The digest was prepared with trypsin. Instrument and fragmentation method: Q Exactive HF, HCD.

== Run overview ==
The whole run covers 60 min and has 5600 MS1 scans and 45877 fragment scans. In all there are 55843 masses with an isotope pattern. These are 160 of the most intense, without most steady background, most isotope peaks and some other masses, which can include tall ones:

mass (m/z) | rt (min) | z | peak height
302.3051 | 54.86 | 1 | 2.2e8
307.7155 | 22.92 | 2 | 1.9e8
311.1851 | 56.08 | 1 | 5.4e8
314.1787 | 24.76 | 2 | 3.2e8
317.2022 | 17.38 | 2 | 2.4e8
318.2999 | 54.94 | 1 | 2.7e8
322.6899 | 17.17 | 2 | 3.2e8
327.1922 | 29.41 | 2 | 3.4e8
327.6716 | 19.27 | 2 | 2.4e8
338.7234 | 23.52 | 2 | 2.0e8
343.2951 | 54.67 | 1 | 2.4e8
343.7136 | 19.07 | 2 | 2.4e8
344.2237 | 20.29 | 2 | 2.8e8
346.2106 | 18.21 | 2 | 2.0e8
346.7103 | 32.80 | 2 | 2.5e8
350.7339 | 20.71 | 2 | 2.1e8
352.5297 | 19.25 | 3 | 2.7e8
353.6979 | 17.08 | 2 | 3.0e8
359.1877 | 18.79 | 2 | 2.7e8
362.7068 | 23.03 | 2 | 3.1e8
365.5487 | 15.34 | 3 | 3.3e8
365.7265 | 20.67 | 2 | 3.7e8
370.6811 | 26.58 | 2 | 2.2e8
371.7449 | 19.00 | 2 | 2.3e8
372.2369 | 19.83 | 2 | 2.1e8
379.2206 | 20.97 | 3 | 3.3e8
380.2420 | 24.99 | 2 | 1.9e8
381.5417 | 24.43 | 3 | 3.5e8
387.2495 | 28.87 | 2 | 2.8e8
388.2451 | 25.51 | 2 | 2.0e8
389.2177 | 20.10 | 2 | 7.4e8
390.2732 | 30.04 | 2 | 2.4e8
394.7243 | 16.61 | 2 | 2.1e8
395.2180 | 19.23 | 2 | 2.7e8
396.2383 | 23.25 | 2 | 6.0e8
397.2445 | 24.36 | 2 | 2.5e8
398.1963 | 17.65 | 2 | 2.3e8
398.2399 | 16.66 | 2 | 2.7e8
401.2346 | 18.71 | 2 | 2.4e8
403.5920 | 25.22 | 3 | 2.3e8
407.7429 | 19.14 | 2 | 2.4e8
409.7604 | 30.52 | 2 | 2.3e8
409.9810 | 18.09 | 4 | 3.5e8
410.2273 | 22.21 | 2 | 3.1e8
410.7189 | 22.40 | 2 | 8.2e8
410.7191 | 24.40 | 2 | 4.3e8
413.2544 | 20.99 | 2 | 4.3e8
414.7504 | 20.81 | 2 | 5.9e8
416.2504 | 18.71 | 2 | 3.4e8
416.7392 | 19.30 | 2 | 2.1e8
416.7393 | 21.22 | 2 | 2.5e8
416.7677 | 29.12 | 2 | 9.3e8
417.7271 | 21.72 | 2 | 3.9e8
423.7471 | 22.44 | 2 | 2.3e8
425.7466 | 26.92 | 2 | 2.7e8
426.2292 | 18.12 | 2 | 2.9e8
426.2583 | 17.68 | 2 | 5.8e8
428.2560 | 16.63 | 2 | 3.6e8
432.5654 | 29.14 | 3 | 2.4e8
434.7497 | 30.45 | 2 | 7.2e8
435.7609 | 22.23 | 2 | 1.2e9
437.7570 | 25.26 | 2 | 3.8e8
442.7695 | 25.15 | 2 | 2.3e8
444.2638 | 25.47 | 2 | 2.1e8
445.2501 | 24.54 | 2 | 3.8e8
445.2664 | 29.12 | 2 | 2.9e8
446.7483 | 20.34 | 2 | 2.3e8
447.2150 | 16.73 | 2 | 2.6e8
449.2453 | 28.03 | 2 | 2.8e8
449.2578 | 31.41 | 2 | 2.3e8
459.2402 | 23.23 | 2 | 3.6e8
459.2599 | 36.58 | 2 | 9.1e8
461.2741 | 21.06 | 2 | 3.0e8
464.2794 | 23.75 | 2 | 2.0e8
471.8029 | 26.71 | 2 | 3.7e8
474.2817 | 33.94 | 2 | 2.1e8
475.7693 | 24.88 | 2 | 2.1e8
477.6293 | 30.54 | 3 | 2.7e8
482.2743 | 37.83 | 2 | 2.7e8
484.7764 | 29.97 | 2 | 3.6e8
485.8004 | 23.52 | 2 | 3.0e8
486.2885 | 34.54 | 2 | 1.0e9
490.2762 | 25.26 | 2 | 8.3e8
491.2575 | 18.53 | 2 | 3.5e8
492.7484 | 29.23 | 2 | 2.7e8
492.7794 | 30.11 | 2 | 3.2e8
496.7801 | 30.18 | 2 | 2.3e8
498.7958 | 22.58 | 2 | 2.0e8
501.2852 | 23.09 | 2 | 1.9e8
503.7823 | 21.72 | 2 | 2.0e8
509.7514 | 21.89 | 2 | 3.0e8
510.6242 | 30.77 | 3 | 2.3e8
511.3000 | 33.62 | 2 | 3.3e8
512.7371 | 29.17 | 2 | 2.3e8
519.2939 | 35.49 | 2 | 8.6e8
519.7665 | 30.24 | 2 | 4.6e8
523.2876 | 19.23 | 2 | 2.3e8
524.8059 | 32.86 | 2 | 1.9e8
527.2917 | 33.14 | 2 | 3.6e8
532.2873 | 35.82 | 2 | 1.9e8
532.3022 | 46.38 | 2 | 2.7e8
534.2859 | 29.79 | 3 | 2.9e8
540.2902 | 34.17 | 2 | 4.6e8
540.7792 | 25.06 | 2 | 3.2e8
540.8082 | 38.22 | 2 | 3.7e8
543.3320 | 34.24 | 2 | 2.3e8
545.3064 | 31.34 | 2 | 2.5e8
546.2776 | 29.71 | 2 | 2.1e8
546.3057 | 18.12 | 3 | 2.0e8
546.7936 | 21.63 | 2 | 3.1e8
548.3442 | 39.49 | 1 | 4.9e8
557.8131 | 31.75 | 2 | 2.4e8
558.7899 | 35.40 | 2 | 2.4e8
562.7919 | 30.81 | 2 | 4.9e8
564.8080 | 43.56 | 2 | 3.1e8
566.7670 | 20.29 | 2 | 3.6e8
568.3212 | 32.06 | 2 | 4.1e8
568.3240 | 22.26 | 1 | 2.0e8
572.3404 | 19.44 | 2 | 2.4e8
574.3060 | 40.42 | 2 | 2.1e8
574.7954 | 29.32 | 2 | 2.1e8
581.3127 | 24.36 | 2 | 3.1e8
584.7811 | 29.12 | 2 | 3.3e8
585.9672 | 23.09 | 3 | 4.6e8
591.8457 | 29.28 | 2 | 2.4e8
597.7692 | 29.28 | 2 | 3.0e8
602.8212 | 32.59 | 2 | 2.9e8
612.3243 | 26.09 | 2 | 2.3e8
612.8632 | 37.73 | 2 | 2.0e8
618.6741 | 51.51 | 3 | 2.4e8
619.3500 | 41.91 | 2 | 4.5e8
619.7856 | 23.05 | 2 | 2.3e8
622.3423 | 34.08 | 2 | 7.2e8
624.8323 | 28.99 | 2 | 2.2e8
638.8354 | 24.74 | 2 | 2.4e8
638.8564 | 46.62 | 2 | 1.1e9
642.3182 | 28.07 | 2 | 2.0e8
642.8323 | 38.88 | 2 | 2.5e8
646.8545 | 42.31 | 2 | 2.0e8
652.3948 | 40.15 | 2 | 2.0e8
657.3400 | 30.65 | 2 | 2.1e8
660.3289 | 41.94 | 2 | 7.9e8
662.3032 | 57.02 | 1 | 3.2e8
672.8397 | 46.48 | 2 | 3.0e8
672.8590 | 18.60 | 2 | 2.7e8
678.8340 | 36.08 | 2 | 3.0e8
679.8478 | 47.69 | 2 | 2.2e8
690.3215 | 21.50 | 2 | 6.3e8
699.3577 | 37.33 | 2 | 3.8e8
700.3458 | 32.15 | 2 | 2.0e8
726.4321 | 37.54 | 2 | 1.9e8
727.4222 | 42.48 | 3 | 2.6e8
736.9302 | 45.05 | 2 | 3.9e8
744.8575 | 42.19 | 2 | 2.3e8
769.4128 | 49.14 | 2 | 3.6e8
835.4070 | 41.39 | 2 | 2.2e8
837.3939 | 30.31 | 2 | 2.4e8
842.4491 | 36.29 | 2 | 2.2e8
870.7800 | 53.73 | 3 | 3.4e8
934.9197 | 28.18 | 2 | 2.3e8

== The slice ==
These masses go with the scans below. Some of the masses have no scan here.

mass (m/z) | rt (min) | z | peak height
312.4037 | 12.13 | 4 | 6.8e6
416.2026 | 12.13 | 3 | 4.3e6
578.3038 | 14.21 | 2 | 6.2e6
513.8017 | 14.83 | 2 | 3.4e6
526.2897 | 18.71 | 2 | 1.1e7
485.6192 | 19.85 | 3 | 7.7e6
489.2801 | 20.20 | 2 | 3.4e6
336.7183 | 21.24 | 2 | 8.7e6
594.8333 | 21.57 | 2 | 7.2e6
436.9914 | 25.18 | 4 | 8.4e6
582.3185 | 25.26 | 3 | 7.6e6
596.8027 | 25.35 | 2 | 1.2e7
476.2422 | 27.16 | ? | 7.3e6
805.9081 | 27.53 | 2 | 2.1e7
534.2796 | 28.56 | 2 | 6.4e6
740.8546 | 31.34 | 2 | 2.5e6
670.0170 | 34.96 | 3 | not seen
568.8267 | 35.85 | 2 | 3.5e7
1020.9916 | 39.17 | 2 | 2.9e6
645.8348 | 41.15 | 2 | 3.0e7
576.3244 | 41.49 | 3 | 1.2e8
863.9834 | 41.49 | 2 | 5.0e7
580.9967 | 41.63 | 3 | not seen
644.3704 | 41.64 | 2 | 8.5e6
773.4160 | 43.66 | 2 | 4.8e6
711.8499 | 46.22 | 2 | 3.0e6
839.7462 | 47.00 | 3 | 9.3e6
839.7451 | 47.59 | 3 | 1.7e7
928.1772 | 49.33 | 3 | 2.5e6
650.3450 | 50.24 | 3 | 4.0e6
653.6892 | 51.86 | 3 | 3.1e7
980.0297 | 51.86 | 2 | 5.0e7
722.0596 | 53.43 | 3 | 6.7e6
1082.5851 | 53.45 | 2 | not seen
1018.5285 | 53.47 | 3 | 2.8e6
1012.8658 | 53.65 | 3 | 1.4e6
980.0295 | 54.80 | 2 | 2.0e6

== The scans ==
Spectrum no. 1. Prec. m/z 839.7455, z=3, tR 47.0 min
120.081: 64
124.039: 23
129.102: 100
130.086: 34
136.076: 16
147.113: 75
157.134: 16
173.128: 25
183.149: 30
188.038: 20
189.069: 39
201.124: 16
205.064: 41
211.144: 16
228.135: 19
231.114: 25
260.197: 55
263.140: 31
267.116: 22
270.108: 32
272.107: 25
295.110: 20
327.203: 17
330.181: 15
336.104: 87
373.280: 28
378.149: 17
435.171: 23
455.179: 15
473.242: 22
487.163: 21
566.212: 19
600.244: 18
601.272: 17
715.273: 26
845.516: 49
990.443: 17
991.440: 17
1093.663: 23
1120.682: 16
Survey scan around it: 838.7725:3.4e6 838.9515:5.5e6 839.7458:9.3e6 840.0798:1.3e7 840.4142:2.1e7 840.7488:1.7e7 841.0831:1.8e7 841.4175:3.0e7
Peak annotations:
y1 +K 147.113
y2 +L 260.197
y3 +I 373.280
y7 845.516
y9 +FK 1120.682
b2 +M(ox)G 205.064
b3 +M 336.104
y1-H2O 129.102
y1-NH3 130.086
b3-CH4SO 272.107
b5-H2O 566.212
internal-PGD 270.108
internal-PVFD(me) 473.242
internal-PGDGC(cam) 487.163
internal-PGDGC(cam)I 600.244
immonium F 120.081
Peptide: M(ox)GMFTVPGDGC(cam)IDFKPVFD(me)ILK
Estimated confidence: 0.40
Lower-ranked matches: something else (prob. 0.60)

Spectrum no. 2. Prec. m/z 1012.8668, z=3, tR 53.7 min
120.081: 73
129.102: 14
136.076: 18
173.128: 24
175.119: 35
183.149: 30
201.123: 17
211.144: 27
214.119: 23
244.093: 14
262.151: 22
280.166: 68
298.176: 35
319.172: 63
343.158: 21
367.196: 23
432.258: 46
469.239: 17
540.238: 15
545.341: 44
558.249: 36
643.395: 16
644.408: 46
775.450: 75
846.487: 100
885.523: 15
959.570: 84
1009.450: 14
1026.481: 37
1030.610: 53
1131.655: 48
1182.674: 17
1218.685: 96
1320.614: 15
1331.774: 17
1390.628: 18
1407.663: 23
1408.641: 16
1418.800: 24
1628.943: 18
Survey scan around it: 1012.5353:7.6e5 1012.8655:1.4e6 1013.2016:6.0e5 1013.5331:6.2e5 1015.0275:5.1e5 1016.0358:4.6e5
Peak annotations:
y1 +R 175.119
y2 +S 262.151
y3 +G 319.172
y4 +L 432.258
y5 +L 545.341
y6 +V 644.408
y7 +M 775.450
y8 +A 846.487
y9 +L 959.570
y10 +A 1030.610
y11 +T 1131.655
y12 +S 1218.685
y13 +I 1331.774
y14 +S 1418.800
y16 +PL 1628.943
b2 +VN 214.119
b3 +E 343.158
b5 +TN 558.249
b10 1026.481
b12 +FF 1320.614
b13 +S 1407.663
b5-H2O 540.238
b10-NH3 1009.450
b13-NH3 1390.628
internal-LS-CO 173.128
internal-PL-CO 183.149
internal-LS 201.123
internal-PL 211.144
internal-NE 244.093
internal-SPL-H2O 280.166
internal-SPL 298.176
internal-PSGNI 469.239
immonium F 120.081
Peptide: VNETNPSGNIFFSPLSISTALAMVLLGSR selected as M+1
Estimated confidence: 0.99
Lower-ranked matches: nothing close

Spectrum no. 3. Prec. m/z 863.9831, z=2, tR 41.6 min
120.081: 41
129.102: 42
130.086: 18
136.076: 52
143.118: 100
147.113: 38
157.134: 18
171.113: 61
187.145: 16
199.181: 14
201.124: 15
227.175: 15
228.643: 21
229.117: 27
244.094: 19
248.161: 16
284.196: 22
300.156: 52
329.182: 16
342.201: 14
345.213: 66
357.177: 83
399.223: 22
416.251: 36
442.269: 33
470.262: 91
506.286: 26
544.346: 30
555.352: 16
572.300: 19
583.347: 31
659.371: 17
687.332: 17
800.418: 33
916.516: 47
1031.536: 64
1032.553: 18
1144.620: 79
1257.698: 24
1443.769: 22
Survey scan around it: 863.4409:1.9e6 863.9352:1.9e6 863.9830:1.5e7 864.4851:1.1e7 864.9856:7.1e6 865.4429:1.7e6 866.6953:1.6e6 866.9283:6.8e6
Peak annotations:
y1 +K 147.113
y2 +T 248.161
y3 +P 345.213
y4 +A 416.251
y5 +K 544.346
y6 +D 659.371
y9 +GSI 916.516
y10 +D 1031.536
y11 +L 1144.620
y12 +I 1257.698
y14 +DA 1443.769
b2 +GI 171.113
b3 +I 284.196
b4 +D 399.223
b5 +A 470.262
b6 +I 583.347
y1-H2O 129.102
y1-NH3 130.086
a2 143.118
a5 442.269
a6 555.352
internal-II-CO 199.181
internal-SI 201.124
internal-II 227.175
internal-ID 229.117
internal-IDA 300.156
internal-IID 342.201
Peptide: GIIDAILDGSIDKAPTK
Estimated confidence: 0.99
Lower-ranked matches: nothing close

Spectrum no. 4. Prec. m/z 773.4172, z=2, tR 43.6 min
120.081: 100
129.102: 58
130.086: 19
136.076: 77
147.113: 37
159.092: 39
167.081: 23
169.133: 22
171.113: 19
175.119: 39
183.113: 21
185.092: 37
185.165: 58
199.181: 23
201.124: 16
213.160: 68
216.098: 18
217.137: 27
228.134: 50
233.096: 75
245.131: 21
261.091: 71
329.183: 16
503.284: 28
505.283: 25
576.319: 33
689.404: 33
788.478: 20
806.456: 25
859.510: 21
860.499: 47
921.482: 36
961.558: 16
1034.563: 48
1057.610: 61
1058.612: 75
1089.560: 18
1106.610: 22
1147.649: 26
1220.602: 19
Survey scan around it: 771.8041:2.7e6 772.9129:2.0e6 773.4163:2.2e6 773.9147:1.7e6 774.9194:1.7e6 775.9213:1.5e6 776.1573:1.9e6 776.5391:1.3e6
Peak annotations:
y1 +K 147.113
y5 503.284
y10 1089.560
y11 +M 1220.602
b2 +VL 213.160
y1-H2O 129.102
y1-NH3 130.086
y2-NH3 201.124
a2 185.165
immonium F 120.081
Peptide: VLIMDNPFIGLDAK
Estimated confidence: 0.90
Lower-ranked matches: nothing close
Probable second peptide in the scan: EMLNPTAVIAGMGLK/2 at m/z 772.91, with b2 261.091, y5 505.283, y6 576.319, y7 689.404, y9 859.510, y11 1057.610

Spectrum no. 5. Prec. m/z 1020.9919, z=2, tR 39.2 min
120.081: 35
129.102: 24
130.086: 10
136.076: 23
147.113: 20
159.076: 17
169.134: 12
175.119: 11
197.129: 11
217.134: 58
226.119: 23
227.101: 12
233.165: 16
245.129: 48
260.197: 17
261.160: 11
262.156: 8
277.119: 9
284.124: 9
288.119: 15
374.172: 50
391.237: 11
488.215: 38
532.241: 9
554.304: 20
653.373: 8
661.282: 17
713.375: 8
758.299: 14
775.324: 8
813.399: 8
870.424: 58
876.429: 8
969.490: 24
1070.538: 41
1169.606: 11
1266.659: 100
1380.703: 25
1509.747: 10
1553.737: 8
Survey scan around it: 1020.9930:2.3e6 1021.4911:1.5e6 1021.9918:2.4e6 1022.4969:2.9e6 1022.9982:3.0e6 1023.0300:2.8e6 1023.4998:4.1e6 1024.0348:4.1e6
Peak annotations:
y1 +K 147.113
y2 +L 260.197
y3 +M 391.237
y4 +Y 554.304
y5 +V 653.373
y6 +C(cam) 813.399
y7 +G 870.424
y8 +V 969.490
y9 +T 1070.538
y10 +V 1169.606
y11 +P 1266.659
y12 +N 1380.703
y13 +E 1509.747
b2 +TG 159.076
b3 +E 288.119
b5 +PF 532.241
b6 +E 661.282
b7 +N 775.324
y1-H2O 129.102
y1-NH3 130.086
b7-NH3 758.299
internal-PV-CO 169.134
internal-PV 197.129
internal-PF-CO 217.134
internal-EP 227.101
internal-PF 245.129
internal-FE 277.119
internal-GEP 284.124
internal-EPF 374.172
internal-PFEN 488.215
immonium F 120.081
immonium Y 136.076
Peptide: TGEPFENPVTVGC(cam)VYMLK
Estimated confidence: 0.99
Lower-ranked matches: nothing close

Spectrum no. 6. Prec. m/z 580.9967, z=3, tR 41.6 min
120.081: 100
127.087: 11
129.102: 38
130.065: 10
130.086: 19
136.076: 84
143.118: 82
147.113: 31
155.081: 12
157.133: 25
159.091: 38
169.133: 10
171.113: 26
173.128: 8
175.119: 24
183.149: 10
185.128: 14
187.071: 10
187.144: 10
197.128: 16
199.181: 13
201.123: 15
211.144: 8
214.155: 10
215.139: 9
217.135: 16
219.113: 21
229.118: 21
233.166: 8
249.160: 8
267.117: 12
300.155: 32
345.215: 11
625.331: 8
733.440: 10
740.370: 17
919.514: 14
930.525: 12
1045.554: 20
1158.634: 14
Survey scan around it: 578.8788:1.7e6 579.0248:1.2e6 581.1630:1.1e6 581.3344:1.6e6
Peak annotations: none
Peptide: unidentified

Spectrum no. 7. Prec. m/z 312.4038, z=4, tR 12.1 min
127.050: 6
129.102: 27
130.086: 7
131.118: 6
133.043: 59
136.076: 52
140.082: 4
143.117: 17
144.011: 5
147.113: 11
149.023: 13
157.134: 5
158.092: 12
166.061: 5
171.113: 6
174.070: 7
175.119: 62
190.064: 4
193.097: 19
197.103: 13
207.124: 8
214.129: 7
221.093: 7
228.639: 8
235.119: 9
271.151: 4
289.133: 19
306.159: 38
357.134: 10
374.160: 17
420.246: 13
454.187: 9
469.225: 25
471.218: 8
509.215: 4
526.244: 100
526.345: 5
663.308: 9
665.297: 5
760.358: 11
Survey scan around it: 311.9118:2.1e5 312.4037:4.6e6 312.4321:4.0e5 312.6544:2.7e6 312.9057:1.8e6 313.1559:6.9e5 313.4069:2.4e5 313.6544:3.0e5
Peak annotations:
y1 +R 175.119
y2 +M 306.159
y3 +Y 469.225
y3^2 235.119
y4 +G 526.244
y5 +H 663.308
y6 +P 760.358
b8^2 471.218
y1-NH3 158.092
y2-NH3 289.133
y4-NH3 509.215
internal-GY-CO 193.097
internal-GR 214.129
internal-GY 221.093
internal-C(cam)GR 374.160
immonium C(cam) 133.043
immonium Y 136.076
Peptide: IC(cam)GRPHGYMR
Estimated confidence: 0.99
Lower-ranked matches: nothing close

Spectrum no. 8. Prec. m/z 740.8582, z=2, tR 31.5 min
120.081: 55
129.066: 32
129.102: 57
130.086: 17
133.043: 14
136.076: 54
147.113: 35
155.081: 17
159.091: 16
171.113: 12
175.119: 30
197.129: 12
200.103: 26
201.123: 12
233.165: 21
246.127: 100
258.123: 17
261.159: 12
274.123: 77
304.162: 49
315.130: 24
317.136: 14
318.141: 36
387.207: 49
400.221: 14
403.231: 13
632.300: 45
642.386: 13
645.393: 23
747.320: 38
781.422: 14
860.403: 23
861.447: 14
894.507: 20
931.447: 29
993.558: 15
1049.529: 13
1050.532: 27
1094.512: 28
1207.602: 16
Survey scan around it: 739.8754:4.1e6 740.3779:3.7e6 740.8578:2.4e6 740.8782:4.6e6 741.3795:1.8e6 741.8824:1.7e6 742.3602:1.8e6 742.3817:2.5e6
Peak annotations:
y1 +R 175.119
y2 +E 304.162
y6 632.300
y7 +N(deam) 747.320
y8 +I 860.403
y9 +A 931.447
y10 +Y 1094.512
y11 +L 1207.602
b2 +C(cam)L 274.123
b3 +L 387.207
a1 133.043
a2 246.127
immonium Y 136.076
Peptide: C(cam)LLYAIN(deam)GGVDER
Estimated confidence: 0.99
Lower-ranked matches: nothing close

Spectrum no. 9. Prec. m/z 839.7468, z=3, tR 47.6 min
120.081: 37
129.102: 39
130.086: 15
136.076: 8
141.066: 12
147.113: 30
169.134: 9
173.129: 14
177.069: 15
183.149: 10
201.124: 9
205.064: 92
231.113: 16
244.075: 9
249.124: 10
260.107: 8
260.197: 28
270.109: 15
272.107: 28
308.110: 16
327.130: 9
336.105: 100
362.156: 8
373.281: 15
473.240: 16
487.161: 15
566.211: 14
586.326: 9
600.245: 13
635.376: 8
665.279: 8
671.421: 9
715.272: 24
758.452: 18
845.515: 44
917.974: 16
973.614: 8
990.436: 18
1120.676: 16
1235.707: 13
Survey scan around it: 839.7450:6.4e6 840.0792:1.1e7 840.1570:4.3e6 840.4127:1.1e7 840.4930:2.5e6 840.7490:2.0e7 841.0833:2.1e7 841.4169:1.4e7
Peak annotations:
y1 +K 147.113
y2 +L 260.197
y3 +I 373.281
y7 845.515
y8 +K 973.614
y9 +F 1120.676
y10 +D 1235.707
y16^2 917.974
b2 +M(ox)G 205.064
b3 +M 336.105
y1-H2O 129.102
y1-NH3 130.086
b2-CH4SO 141.066
b3-CH4SO 272.107
b5-H2O 566.211
b6-H2O 665.279
a2 177.069
a3 308.110
internal-TV-CO 173.129
internal-TV 201.124
internal-FT-H2O 231.113
internal-FT 249.124
internal-PGD 270.109
internal-PGDG 327.130
internal-PVFD(me) 473.240
internal-PGDGC(cam) 487.161
internal-PVFD(me)I 586.326
internal-PGDGC(cam)I 600.245
immonium F 120.081
Peptide: M(ox)GMFTVPGDGC(cam)IDFKPVFD(me)ILK
Estimated confidence: 0.35
Lower-ranked matches: something else (prob. 0.65)

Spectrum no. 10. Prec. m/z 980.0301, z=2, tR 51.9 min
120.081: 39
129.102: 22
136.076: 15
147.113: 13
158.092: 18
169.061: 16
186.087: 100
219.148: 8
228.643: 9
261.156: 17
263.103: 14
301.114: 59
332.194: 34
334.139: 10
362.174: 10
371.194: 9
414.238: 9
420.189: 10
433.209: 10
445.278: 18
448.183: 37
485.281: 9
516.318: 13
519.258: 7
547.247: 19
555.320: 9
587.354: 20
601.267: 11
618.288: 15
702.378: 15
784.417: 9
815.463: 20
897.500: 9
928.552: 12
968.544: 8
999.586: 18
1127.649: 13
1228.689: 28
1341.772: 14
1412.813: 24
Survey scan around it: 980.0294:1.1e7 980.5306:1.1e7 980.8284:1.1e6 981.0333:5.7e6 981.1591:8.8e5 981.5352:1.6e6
Peak annotations:
y1 +K 147.113
y2 +N 261.156
y3 +A 332.194
y4 +I 445.278
y5 +A 516.318
y6 +A 587.354
y7 +D 702.378
y8 +L 815.463
y9 +I 928.552
y10 +A 999.586
y11 +Q 1127.649
y12 +T 1228.689
y13 +L 1341.772
y14 +A 1412.813
b2 +NA 186.087
b3 +D 301.114
b4 +F 448.183
b5 +V 547.247
b6 +A 618.288
y1-H2O 129.102
y11-H2O^2 555.320
b2-NH3 169.061
b6-NH3 601.267
a2 158.092
a4 420.189
a5 519.258
internal-DF 263.103
internal-ADF 334.139
internal-DFV 362.174
internal-LDAA 371.194
internal-ALTQ 414.238
internal-ADFV 433.209
immonium F 120.081
Peptide: NADFVALTQAILDAAIANK
Estimated confidence: 0.99
Lower-ranked matches: nothing close

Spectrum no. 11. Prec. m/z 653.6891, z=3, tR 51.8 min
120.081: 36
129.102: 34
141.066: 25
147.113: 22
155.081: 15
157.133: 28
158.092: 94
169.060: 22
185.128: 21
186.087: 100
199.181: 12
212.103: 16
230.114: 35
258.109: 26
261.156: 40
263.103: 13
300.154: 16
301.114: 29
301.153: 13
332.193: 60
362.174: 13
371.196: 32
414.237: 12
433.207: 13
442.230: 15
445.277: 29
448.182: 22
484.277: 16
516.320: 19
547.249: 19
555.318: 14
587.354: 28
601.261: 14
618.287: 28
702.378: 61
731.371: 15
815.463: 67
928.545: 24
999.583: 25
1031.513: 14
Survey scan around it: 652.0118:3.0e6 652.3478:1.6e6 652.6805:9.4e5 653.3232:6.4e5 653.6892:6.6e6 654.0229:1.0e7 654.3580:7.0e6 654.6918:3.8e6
The same neutral mass as scan 10, at another charge and at about the same time. The peaks in common include scan 10's y2, y3, y4, y6, y7, y8, y9 and y10.
Peak annotations:
y1 +K 147.113
y2 +N 261.156
y3 +A 332.193
y4 +I 445.277
y6 +AA 587.354
y7 +D 702.378
y8 +L 815.463
y9 +I 928.545
y10 +A 999.583
b2 +NA 186.087
b3 +D 301.114
b4 +F 448.182
b5 +V 547.249
b6 +A 618.287
b7 +L 731.371
b10 +TQA 1031.513
y1-H2O 129.102
y11-H2O^2 555.318
b2-NH3 169.060
b6-NH3 601.261
a2 158.092
internal-AL-CO 157.133
internal-AL 185.128
internal-TQ-H2O 212.103
internal-TQ 230.114
internal-DAA 258.109
internal-DF 263.103
internal-LDA 300.154
internal-TQA 301.153
internal-DFV 362.174
internal-ALTQ 414.237
internal-ADFV 433.207
immonium F 120.081
Peptide: NADFVALTQAILDAAIANK
Estimated confidence: 0.99
Lower-ranked matches: nothing close

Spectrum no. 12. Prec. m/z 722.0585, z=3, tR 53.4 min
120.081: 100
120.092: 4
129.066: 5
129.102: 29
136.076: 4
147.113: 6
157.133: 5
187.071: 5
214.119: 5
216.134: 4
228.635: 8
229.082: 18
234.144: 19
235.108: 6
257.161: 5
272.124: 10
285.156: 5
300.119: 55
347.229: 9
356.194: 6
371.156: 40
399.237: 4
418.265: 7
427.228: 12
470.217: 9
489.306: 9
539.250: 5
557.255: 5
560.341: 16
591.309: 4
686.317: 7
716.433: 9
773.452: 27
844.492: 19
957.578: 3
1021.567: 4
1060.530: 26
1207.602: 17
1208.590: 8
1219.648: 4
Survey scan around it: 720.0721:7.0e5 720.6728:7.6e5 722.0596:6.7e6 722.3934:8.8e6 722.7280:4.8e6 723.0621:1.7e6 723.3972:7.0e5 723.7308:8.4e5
Peak annotations:
y1 +K 147.113
y2 +S 234.144
y3 +I 347.229
y4 +A 418.265
y5 +A 489.306
y6 +A 560.341
y8 +GV 716.433
y9 +G 773.452
y10 +A 844.492
y11 +L 957.578
b2 +(ac)-AD 229.082
b3 +A 300.119
b4 +A 371.156
b6 +VS 557.255
b10 1060.530
b11 +F 1207.602
y1-H2O 129.102
y2-H2O 216.134
b6-H2O 539.250
b7-H2O 686.317
a3 272.124
internal-AG 129.066
internal-DA 187.071
internal-GGV 214.119
internal-SF 235.108
internal-AGGV 285.156
immonium F 120.081
Peptide: (ac)-ADAAVSFLKDFLAGGVAAAISK
Estimated confidence: 0.99
Lower-ranked matches: nothing close

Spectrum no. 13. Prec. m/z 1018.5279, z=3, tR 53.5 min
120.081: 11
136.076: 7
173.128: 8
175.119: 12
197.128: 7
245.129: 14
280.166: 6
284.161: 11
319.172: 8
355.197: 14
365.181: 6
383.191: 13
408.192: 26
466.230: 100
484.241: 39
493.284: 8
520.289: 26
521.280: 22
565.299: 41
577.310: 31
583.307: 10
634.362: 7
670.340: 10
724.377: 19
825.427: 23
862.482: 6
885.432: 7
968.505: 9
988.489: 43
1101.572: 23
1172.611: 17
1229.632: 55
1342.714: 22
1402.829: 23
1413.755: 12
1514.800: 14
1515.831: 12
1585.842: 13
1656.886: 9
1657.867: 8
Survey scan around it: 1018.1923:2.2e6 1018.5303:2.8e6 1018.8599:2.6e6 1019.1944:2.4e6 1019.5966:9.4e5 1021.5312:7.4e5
Peak annotations:
y1 +R 175.119
y3 +SG 319.172
y15-NH3 1585.842
immonium F 120.081
Peptide: SDFGSVRFRPNTSVRPHNAPTRPGTSGR
Estimated confidence: 0.35
Lower-ranked matches: something else (prob. 0.65)

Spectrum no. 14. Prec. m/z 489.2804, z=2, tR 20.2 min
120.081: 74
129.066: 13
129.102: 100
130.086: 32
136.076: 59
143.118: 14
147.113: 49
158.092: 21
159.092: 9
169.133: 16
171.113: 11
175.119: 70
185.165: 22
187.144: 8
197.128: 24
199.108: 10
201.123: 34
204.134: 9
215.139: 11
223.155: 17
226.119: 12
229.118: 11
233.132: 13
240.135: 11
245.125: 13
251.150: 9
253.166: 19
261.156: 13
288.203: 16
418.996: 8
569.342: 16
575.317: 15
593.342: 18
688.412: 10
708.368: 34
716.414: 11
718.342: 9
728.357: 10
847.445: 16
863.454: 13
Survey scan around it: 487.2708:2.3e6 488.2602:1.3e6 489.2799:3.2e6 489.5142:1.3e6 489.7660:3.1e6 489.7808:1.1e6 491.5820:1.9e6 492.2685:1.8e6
Peak annotations:
y1 +R 175.119
y5 593.342
y6 +D 708.368
b5 569.342
b6 +F 716.414
y1-NH3 158.092
y2-NH3 245.125
y7-NH3 847.445
b2-NH3 253.166
a6 688.412
immonium F 120.081
Peptide: LRDAIFSR
Estimated confidence: 0.99
Lower-ranked matches: nothing close

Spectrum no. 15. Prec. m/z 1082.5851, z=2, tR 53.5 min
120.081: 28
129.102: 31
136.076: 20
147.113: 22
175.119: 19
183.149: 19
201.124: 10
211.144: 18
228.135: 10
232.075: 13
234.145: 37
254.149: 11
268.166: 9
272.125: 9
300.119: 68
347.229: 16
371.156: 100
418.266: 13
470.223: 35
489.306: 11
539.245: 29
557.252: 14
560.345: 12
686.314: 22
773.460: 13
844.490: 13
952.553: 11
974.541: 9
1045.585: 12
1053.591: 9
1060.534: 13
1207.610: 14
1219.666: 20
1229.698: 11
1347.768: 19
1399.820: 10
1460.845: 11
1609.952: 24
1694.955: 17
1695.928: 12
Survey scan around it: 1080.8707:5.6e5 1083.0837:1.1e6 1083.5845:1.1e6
The same neutral mass as scan 12, in a different charge state and at about the same time. The peaks in common include that scan's y1, y2, y3, y4, y5, y6, y9 and y10.
Peak annotations:
y1 +K 147.113
y2 +S 234.145
y3 +I 347.229
y4 +A 418.266
y5 +A 489.306
y6 +A 560.345
y9 +GGV 773.460
y10 +A 844.490
y13 +DFL 1219.666
y14 +K 1347.768
y15 +L 1460.845
y17 +SF 1694.955
b3 +(ac)-ADA 300.119
b4 +A 371.156
b5 +V 470.223
b6 +S 557.252
b10 1060.534
b11 +F 1207.610
y1-H2O 129.102
b6-H2O 539.245
b7-H2O 686.314
a3 272.125
internal-IS 201.124
internal-GVA 228.135
immonium F 120.081
Peptide: (ac)-ADAAVSFLKDFLAGGVAAAISK
Estimated confidence: 0.99
Lower-ranked matches: nothing close

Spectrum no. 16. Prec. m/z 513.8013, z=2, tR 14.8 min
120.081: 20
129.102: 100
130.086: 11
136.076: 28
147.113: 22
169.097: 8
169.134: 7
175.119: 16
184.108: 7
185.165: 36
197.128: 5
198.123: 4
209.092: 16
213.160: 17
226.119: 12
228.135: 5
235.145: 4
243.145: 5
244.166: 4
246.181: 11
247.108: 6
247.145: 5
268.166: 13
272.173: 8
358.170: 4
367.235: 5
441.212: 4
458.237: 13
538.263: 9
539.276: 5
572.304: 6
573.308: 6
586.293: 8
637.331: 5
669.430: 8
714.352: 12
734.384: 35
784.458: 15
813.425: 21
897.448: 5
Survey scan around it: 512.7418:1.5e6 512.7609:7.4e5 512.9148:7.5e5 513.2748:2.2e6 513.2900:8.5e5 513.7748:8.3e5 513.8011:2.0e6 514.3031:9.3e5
Peak annotations:
y1 +K 147.113
y2 +V 246.181
y7 669.430
y8 +D 784.458
b2 +NK 243.145
b3 +D 358.170
y1-H2O 129.102
y1-NH3 130.086
b2-NH3 226.119
Peptide: NKDGVPAVVK
Estimated confidence: 0.90
Lower-ranked matches: nothing close
Probable second peptide in the scan: VIVQQPGER/2 at m/z 513.29, with y1 175.119, b2 213.160, y4 458.237, y5 586.293, y6 714.352, y7 813.425

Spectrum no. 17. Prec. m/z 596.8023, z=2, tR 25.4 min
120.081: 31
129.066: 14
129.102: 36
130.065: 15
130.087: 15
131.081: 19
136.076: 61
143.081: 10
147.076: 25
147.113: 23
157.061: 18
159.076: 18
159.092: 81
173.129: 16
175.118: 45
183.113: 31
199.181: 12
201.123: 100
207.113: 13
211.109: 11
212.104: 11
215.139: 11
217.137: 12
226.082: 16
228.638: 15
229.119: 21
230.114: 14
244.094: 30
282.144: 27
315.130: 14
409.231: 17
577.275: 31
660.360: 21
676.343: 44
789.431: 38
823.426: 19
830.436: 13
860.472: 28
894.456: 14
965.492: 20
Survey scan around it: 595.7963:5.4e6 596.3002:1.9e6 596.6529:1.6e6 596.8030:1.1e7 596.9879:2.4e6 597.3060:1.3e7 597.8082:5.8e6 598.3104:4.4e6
Peak annotations:
y1 +R 175.118
y4 +EC(cam)L 577.275
y5 +V 676.343
y6 +L 789.431
y7 +A 860.472
b2-H2O 157.061
b3-H2O 244.094
b4-H2O 315.130
a2 147.076
internal-SAA-H2O 212.104
internal-SAA 230.114
Peptide: SSSAALVEC(cam)LR
Estimated confidence: 0.99
Lower-ranked matches: nothing close

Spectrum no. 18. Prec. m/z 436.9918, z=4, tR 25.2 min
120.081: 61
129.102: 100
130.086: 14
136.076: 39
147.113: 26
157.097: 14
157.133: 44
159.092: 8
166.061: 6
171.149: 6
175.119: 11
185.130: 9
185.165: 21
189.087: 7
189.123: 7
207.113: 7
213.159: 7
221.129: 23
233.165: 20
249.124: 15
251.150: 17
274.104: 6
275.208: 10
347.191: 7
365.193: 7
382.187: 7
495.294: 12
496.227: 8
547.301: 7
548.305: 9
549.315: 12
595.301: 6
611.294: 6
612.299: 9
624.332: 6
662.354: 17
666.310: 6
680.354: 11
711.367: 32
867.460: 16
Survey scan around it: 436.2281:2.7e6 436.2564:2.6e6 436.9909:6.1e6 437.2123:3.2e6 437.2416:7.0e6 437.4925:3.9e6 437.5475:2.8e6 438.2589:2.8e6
Peak annotations:
y1 +K 147.113
y2 +K 275.208
y4 +GY 495.294
y5 +E 624.332
y6 +S 711.367
y8 +GV 867.460
b2 +AL 185.130
b5 +IHN 549.315
b6 +M 680.354
y1-H2O 129.102
y1-NH3 130.086
a2 157.133
internal-SEG 274.104
internal-IHN 365.193
immonium Y 136.076
Peptide: ALIHNMVVGVSEGYKK
Estimated confidence: 0.99
Lower-ranked matches: nothing close

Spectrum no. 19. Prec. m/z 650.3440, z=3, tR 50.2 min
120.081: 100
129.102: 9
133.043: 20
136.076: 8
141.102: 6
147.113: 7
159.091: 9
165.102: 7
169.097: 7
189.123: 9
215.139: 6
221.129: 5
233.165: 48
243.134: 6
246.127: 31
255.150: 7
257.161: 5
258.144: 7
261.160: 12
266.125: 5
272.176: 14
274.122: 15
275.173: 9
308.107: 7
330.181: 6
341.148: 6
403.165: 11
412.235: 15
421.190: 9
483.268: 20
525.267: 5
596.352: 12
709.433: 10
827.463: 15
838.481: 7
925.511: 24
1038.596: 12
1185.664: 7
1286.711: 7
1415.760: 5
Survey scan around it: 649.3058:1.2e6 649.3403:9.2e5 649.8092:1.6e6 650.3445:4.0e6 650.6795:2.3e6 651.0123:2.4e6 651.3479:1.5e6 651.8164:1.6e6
Peak annotations:
y1 +K 147.113
y2 +Q 275.173
y3 +H 412.235
y4 +A 483.268
y5 +I 596.352
y6 +L 709.433
y7 +E 838.481
y8 +S 925.511
y9 +L 1038.596
y10 +F 1185.664
y11 +T 1286.711
y12 +E 1415.760
b2 +LF 261.160
b3 +C(cam) 421.190
y1-H2O 129.102
y2-H2O 257.161
y2-NH3 258.144
a2 233.165
internal-LE-CO 215.139
internal-LE 243.134
internal-C(cam)L-CO 246.127
internal-HQ 266.125
internal-C(cam)L 274.122
internal-FC(cam) 308.107
internal-C(cam)LE 403.165
immonium F 120.081
immonium C(cam) 133.043
Peptide: LFC(cam)LETFLSELIAHQK
Estimated confidence: 0.99
Lower-ranked matches: nothing close

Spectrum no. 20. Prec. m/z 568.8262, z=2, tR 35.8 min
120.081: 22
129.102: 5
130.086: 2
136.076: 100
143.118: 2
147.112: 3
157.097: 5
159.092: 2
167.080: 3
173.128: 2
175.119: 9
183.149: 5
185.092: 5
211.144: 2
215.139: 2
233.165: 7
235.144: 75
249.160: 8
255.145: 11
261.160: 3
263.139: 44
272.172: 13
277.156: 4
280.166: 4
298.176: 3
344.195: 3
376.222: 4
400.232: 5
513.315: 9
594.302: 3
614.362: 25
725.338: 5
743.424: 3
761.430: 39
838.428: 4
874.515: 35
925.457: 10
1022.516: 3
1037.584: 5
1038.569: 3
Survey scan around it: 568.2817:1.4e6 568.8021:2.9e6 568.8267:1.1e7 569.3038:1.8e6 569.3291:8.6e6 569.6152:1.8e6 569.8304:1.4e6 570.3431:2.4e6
Peak annotations:
y1 +R 175.119
y2 +P 272.172
y3 +Q 400.232
y4 +L 513.315
y5 +T 614.362
y6 +F 761.430
y7 +L 874.515
y8 +Y 1037.584
b2 +VY 263.139
b3 +L 376.222
y2-NH3 255.145
y6-H2O 743.424
a2 235.144
internal-TL 215.139
internal-LF-CO 233.165
internal-YL-CO 249.160
internal-LF 261.160
internal-YL 277.156
immonium F 120.081
immonium Y 136.076
Peptide: VYLFTLQPR
Estimated confidence: 0.99
Lower-ranked matches: nothing close

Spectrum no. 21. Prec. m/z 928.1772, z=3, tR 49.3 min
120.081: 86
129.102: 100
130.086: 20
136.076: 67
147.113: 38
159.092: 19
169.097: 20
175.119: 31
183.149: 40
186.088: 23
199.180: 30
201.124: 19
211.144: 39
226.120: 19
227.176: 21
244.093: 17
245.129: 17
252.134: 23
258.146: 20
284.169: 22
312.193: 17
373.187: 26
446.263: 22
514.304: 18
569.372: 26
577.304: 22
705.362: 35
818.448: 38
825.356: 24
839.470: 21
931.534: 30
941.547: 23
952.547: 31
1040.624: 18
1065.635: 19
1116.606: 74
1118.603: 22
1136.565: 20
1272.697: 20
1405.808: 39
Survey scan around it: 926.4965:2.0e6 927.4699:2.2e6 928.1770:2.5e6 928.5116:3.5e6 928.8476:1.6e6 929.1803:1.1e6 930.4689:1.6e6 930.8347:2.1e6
Peak annotations:
y1 +K 147.113
y4 +AVE 446.263
y5 +M 577.304
y6 +Q 705.362
y7 +I 818.448
y8 +L 931.534
y10 +GQ 1116.606
y12 +GV 1272.697
b2 +IL 227.176
b5 +KVD 569.372
b8 +PFQ 941.547
b9 +V 1040.624
y1-H2O 129.102
y1-NH3 130.086
y2-H2O 258.146
a2 199.180
internal-GQ 186.088
internal-DQ 244.093
internal-PF 245.129
internal-PFQ 373.187
immonium F 120.081
Peptide: ILKVDPFQVLDQNGVGQLIQMAVEK
Estimated confidence: 0.99
Lower-ranked matches: nothing close

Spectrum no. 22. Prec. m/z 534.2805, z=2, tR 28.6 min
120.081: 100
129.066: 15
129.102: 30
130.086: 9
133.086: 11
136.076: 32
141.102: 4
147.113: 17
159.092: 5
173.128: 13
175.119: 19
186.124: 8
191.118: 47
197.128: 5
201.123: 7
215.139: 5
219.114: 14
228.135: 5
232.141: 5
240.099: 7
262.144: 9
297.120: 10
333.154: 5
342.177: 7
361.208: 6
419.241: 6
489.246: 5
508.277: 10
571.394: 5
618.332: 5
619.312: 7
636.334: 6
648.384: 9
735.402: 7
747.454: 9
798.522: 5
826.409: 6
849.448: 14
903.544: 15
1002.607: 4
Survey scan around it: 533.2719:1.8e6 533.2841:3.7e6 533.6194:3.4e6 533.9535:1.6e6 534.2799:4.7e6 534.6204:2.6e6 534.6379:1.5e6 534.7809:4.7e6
Peak annotations:
y1 +K 147.113
y2 +D 262.144
y3 +V 361.208
y4 +F 508.277
y5 +Q 636.334
y6 +V 735.402
y7 +N 849.448
b2 +AF 219.114
b3 +N 333.154
y1-H2O 129.102
y1-NH3 130.086
y5-H2O 618.332
y5-NH3 619.312
a2 191.118
internal-VQ 228.135
internal-NVQ 342.177
internal-FNVQ 489.246
immonium F 120.081
Peptide: AFNVQFVDK
Estimated confidence: 0.99
Lower-ranked matches: nothing close

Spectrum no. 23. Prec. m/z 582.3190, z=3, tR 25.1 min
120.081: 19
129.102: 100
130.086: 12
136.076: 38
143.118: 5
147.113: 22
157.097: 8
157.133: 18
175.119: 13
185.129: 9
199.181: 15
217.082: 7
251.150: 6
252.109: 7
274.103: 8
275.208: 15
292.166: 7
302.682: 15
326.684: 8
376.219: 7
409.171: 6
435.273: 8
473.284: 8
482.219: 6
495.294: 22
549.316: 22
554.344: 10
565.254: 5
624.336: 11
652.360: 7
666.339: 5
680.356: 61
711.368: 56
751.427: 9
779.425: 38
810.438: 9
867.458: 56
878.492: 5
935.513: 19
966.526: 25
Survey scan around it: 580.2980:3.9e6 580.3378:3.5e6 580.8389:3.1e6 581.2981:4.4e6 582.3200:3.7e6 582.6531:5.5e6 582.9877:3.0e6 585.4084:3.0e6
The same neutral mass as scan 18, in a different charge state and at about the same time. Shared peaks include scan 18's b5, b6, y1, y2, y4, y5, y6 and y8.
Peak annotations:
y1 +K 147.113
y2 +K 275.208
y4 +GY 495.294
y5 +E 624.336
y6 +S 711.368
y7 +V 810.438
y8 +G 867.458
y9 +V 966.526
b2 +AL 185.129
b4 +IH 435.273
b5 +N 549.316
b6 +M 680.356
b7 +V 779.425
b8 +V 878.492
b9 +G 935.513
y1-H2O 129.102
y1-NH3 130.086
a2 157.133
a6 652.360
a7 751.427
internal-VG 157.097
internal-SE 217.082
internal-IH 251.150
internal-HN 252.109
internal-SEG 274.103
internal-YK 292.166
internal-HNMV 482.219
immonium Y 136.076
Peptide: ALIHNMVVGVSEGYKK
Estimated confidence: 0.99
Lower-ranked matches: nothing close

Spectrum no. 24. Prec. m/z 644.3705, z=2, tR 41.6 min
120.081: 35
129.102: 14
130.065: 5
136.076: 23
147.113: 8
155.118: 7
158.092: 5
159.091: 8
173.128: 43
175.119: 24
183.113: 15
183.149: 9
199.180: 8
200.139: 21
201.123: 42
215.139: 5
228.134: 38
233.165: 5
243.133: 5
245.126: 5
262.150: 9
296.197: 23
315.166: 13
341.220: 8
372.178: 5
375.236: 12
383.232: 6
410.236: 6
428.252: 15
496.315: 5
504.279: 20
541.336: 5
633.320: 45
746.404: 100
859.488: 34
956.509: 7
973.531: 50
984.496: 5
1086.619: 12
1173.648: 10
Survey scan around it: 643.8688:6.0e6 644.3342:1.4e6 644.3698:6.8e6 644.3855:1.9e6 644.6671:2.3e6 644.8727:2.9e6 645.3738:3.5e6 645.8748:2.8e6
Peak annotations:
y1 +R 175.119
y2 +S 262.150
y3 +L 375.236
y4 +E 504.279
y5 +E 633.320
y6 +I 746.404
y7 +I 859.488
y8 +N 973.531
y9 +I 1086.619
y10 +S 1173.648
b2 +LS 201.123
b4 +IN 428.252
b5 +I 541.336
y1-NH3 158.092
y2-NH3 245.126
y8-NH3 956.509
b2-H2O 183.113
b3-H2O 296.197
b4-H2O 410.236
a2 173.128
internal-IN-CO 200.139
internal-IE-CO 215.139
internal-IN 228.134
internal-IE 243.133
internal-SIN 315.166
internal-INI 341.220
internal-IEE 372.178
Peptide: LSINIIEELSR selected as M+1
Estimated confidence: 0.99
Lower-ranked matches: nothing close

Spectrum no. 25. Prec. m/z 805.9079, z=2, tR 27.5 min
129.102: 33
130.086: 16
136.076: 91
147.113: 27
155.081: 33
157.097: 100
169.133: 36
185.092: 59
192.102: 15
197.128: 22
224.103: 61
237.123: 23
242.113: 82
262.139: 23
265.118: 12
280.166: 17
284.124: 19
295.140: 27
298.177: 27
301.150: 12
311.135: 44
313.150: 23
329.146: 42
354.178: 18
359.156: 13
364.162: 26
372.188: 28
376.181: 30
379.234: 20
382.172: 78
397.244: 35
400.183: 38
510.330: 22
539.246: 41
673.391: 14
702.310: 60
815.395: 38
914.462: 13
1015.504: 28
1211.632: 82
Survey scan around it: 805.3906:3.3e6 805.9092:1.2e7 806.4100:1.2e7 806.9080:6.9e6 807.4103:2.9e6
Peak annotations:
y1 +K 147.113
y2 +D 262.139
y3 +N 376.181
y4 +Y 539.246
y5 +Y 702.310
y6 +I 815.395
y7 +V 914.462
y8 +T 1015.504
y10 +PV 1211.632
b2 +SP 185.092
b3 +G 242.113
b4 +S 329.146
b5 +A 400.183
y1-H2O 129.102
y1-NH3 130.086
y3-NH3 359.156
b3-H2O 224.103
b4-H2O 311.135
b5-H2O 382.172
a2 157.097
a4 301.150
a5 372.188
internal-PG 155.081
internal-PV-CO 169.133
internal-PV 197.128
internal-PVT-H2O 280.166
internal-PVT 298.177
internal-PGSA 313.150
internal-PVTV 397.244
internal-PVTVI 510.330
internal-PVTVIY 673.391
immonium Y 136.076
Peptide: SPGSAPVTVIYYNDK
Estimated confidence: 0.99
Lower-ranked matches: nothing close

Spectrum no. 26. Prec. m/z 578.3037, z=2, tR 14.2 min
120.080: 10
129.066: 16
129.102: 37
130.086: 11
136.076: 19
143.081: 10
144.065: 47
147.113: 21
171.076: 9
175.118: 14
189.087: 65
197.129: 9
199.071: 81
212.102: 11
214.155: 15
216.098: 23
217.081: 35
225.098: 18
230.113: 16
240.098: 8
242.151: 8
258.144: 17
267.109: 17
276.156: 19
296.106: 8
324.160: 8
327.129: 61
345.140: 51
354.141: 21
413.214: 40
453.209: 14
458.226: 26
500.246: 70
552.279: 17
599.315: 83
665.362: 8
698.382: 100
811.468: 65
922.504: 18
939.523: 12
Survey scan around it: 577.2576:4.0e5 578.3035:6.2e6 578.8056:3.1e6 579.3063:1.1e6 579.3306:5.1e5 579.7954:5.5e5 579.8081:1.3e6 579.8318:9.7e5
Peak annotations:
y1 +K 147.113
y2 +E 276.156
y3 +H 413.214
y4 +S 500.246
y5 +V 599.315
y6 +V 698.382
y7 +L 811.468
y8 +Q 939.523
b2 +DT 217.081
b3 +Q 345.140
b4 +L 458.226
y1-H2O 129.102
y1-NH3 130.086
y2-H2O 258.144
y8-NH3 922.504
b2-H2O 199.071
b3-H2O 327.129
a2 189.087
internal-TQ-H2O 212.102
internal-QL-CO 214.155
internal-SH 225.098
internal-TQ 230.113
internal-QL 242.151
internal-HE 267.109
internal-SHE 354.141
internal-VSHE 453.209
Peptide: DTQLVVSHEK
Estimated confidence: 0.99
Lower-ranked matches: nothing close

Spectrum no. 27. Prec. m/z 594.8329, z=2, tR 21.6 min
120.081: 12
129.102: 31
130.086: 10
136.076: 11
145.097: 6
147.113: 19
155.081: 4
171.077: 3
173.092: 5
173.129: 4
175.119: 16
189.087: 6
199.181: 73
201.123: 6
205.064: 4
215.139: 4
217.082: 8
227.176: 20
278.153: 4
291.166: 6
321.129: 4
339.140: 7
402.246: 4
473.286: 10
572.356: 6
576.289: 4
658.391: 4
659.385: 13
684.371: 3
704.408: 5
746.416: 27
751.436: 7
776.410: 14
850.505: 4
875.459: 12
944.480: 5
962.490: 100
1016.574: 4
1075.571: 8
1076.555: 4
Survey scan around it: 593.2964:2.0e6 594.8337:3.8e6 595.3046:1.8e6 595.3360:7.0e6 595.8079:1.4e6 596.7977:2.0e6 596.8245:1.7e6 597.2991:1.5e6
Peak annotations:
y1 +R 175.119
y4 +AGV 402.246
y5 +A 473.286
y6 +V 572.356
y7 +S 659.385
y8 +S 746.416
y9 +E 875.459
y10 +S 962.490
y11 +I 1075.571
b2 +II 227.176
y10-H2O 944.480
a2 199.181
internal-IS-CO 173.129
internal-SE-CO 189.087
internal-IS 201.123
internal-SE 217.082
Peptide: IISESSVAAGVR
Estimated confidence: 0.70
Lower-ranked matches: ILSESSVAAGVR (prob. 0.30)
These differ only by I and L, which have the same mass.

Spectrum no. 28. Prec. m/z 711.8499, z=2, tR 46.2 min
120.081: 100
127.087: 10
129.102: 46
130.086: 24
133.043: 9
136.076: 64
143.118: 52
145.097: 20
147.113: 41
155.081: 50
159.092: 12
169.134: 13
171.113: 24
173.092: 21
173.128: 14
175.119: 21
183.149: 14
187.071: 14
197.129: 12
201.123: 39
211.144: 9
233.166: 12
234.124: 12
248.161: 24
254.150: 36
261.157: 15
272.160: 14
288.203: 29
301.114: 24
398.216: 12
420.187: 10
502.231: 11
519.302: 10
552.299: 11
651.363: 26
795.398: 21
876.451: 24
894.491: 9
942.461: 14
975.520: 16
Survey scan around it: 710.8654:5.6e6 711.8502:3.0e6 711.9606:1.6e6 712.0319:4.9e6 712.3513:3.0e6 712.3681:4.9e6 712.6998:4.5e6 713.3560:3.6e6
Peak annotations:
y1 +K 147.113
y5 519.302
y8 +EEV 876.451
y9 +V 975.520
b2 +AD 187.071
b3 +N 301.114
y1-H2O 129.102
y1-NH3 130.086
immonium F 120.081
Peptide: ADNFVEEVMAAVK
Estimated confidence: 0.99
Lower-ranked matches: nothing close

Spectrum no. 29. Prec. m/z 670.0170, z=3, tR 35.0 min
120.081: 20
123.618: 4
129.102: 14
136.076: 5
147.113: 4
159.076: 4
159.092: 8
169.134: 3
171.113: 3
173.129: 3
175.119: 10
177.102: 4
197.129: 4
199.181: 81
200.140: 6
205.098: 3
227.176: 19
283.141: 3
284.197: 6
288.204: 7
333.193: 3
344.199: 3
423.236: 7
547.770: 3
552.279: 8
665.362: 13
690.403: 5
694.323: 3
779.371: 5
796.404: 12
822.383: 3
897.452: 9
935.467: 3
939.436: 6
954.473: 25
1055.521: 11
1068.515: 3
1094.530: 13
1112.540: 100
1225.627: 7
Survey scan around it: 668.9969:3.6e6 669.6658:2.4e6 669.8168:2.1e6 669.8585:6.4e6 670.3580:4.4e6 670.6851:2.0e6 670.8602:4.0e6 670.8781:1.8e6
Peak annotations:
y1 +K 147.113
y2 +W 333.193
y5 +TEM 694.323
y6 +Q 822.383
y7 +L 935.467
b6 690.403
y1-H2O 129.102
immonium F 120.081
immonium W 159.092
Peptide: FAKPVFPGQTLQTEMWK
Estimated confidence: 0.90
Lower-ranked matches: nothing close
Probable second peptide in the scan: IIGTGTMLETFR/2 at m/z 669.86, with y1 175.119, b2 227.176, b3 284.197, y3 423.236, y4 552.279, y5 665.362, y6 796.404, y7 897.452, y8 954.473, y9 1055.521, y10 1112.540, y11 1225.627

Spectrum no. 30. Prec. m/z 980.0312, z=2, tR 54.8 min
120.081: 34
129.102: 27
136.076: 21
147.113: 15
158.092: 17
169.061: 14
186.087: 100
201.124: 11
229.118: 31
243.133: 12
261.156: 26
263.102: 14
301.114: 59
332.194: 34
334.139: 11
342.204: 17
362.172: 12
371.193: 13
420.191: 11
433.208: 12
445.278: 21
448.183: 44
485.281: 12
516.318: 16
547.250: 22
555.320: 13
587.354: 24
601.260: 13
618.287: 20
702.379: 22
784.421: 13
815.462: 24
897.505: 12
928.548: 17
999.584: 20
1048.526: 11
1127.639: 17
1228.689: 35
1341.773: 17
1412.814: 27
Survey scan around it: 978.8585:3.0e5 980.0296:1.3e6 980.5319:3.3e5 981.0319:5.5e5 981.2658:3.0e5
The same precursor as scan 10, but 3 min later. Shared peaks include that scan's y7, y8, y9, y10, y11, y12, y13 and y14.
Peak annotations:
y1 +K 147.113
y2 +N 261.156
y3 +A 332.194
y4 +I 445.278
y5 +A 516.318
y6 +A 587.354
y7 +D 702.379
y8 +L 815.462
y9 +I 928.548
y10 +A 999.584
y11 +Q 1127.639
y12 +T 1228.689
y13 +L 1341.773
y14 +A 1412.814
b2 +NA 186.087
b3 +D 301.114
b4 +F 448.183
b5 +V 547.250
b6 +A 618.287
y1-H2O 129.102
y11-H2O^2 555.320
b2-NH3 169.061
b6-NH3 601.260
a2 158.092
a4 420.191
internal-LD-CO 201.124
internal-LD 229.118
internal-DF 263.102
internal-ADF 334.139
internal-ILD 342.204
internal-DFV 362.172
internal-LDAA 371.193
internal-ADFV 433.208
immonium F 120.081
Peptide: NADFVALTQAILDAAIANK
Estimated confidence: 0.99
Lower-ranked matches: nothing close

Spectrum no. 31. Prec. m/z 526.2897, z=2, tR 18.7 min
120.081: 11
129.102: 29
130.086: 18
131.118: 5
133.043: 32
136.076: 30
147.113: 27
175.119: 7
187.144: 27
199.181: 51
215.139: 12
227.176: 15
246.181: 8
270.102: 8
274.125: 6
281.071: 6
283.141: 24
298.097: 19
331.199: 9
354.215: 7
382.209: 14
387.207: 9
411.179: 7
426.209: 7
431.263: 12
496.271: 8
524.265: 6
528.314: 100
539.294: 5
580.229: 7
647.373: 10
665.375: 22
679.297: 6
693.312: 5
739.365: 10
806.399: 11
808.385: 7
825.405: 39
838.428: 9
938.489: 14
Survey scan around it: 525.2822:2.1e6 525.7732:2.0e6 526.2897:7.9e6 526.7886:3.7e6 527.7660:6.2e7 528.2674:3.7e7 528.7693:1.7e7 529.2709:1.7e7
Peak annotations:
y1 +K 147.113
y2 +V 246.181
y4 +GQ 431.263
y5 +P 528.314
y6 +H 665.375
y7 +C(cam) 825.405
y8 +L 938.489
b2 +IL 227.176
b3 +C(cam) 387.207
b4 +H 524.265
b7 +PGQ 806.399
y1-H2O 129.102
y1-NH3 130.086
y7-NH3 808.385
a2 199.181
a4 496.271
internal-C(cam)H-CO 270.102
internal-LC(cam) 274.125
internal-PGQ 283.141
internal-C(cam)H 298.097
internal-PGQV 382.209
internal-LC(cam)H 411.179
immonium C(cam) 133.043
Peptide: ILC(cam)HPGQVK
Estimated confidence: 0.99
Lower-ranked matches: nothing close

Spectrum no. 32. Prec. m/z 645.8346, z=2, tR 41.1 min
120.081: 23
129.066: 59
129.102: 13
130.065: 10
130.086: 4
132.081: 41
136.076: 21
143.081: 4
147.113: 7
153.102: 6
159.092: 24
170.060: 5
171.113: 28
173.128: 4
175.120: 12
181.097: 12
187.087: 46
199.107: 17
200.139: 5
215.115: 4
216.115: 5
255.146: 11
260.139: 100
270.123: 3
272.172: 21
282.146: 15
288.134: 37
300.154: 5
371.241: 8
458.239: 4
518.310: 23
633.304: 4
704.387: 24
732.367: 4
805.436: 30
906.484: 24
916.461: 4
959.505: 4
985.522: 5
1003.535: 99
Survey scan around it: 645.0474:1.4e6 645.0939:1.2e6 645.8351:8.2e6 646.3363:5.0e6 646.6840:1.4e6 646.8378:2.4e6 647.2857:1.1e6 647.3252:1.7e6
Peak annotations:
y1 +R 175.120
y2 +P 272.172
y3 +V 371.241
y4 +F 518.310
y5 +W 704.387
y6 +T 805.436
y7 +T 906.484
y8 +P 1003.535
b2 +TW 288.134
y2-NH3 255.146
y8-H2O 985.522
b2-H2O 270.123
a2 260.139
internal-PT-CO 171.113
internal-PT-H2O 181.097
internal-PT 199.107
internal-PTT-H2O 282.146
internal-PTT 300.154
internal-PTTWF 633.304
internal-PTTWFV 732.367
immonium F 120.081
immonium W 159.092
Peptide: TWPTTWFVPR
Estimated confidence: 0.99
Lower-ranked matches: nothing close

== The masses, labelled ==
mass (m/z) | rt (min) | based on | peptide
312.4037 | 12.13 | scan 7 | IC(cam)GRPHGYMR
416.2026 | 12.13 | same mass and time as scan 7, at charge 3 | IC(cam)GRPHGYMR
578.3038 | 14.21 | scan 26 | DTQLVVSHEK
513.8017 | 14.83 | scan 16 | NKDGVPAVVK
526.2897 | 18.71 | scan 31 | ILC(cam)HPGQVK
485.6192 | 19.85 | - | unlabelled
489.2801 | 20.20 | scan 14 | LRDAIFSR
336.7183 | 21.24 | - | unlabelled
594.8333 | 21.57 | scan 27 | IISESSVAAGVR (I or L uncertain)
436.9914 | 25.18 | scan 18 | ALIHNMVVGVSEGYKK
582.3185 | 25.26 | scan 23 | ALIHNMVVGVSEGYKK
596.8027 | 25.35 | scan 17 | SSSAALVEC(cam)LR
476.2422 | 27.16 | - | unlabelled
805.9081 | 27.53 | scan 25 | SPGSAPVTVIYYNDK
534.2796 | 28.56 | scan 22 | AFNVQFVDK
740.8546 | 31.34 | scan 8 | C(cam)LLYAIN(deam)GGVDER
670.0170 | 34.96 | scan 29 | FAKPVFPGQTLQTEMWK
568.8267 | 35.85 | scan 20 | VYLFTLQPR
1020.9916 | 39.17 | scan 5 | TGEPFENPVTVGC(cam)VYMLK
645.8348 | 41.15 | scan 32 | TWPTTWFVPR
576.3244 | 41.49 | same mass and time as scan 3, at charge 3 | GIIDAILDGSIDKAPTK
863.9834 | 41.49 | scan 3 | GIIDAILDGSIDKAPTK
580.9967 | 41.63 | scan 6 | unlabelled
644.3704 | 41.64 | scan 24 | LSINIIEELSR selected as M+1
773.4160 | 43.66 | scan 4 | VLIMDNPFIGLDAK
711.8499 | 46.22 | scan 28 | ADNFVEEVMAAVK
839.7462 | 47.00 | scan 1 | M(ox)GMFTVPGDGC(cam)IDFKPVFD(me)ILK (only a guess)
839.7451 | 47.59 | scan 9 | M(ox)GMFTVPGDGC(cam)IDFKPVFD(me)ILK (only a guess)
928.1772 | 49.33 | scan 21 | ILKVDPFQVLDQNGVGQLIQMAVEK
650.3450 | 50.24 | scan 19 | LFC(cam)LETFLSELIAHQK
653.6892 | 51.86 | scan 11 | NADFVALTQAILDAAIANK
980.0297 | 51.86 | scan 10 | NADFVALTQAILDAAIANK
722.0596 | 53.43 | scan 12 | (ac)-ADAAVSFLKDFLAGGVAAAISK
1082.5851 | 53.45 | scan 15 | (ac)-ADAAVSFLKDFLAGGVAAAISK
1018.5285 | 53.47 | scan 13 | SDFGSVRFRPNTSVRPHNAPTRPGTSGR (only a guess)
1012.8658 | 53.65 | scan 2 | VNETNPSGNIFFSPLSISTALAMVLLGSR selected as M+1
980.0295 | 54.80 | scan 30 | NADFVALTQAILDAAIANK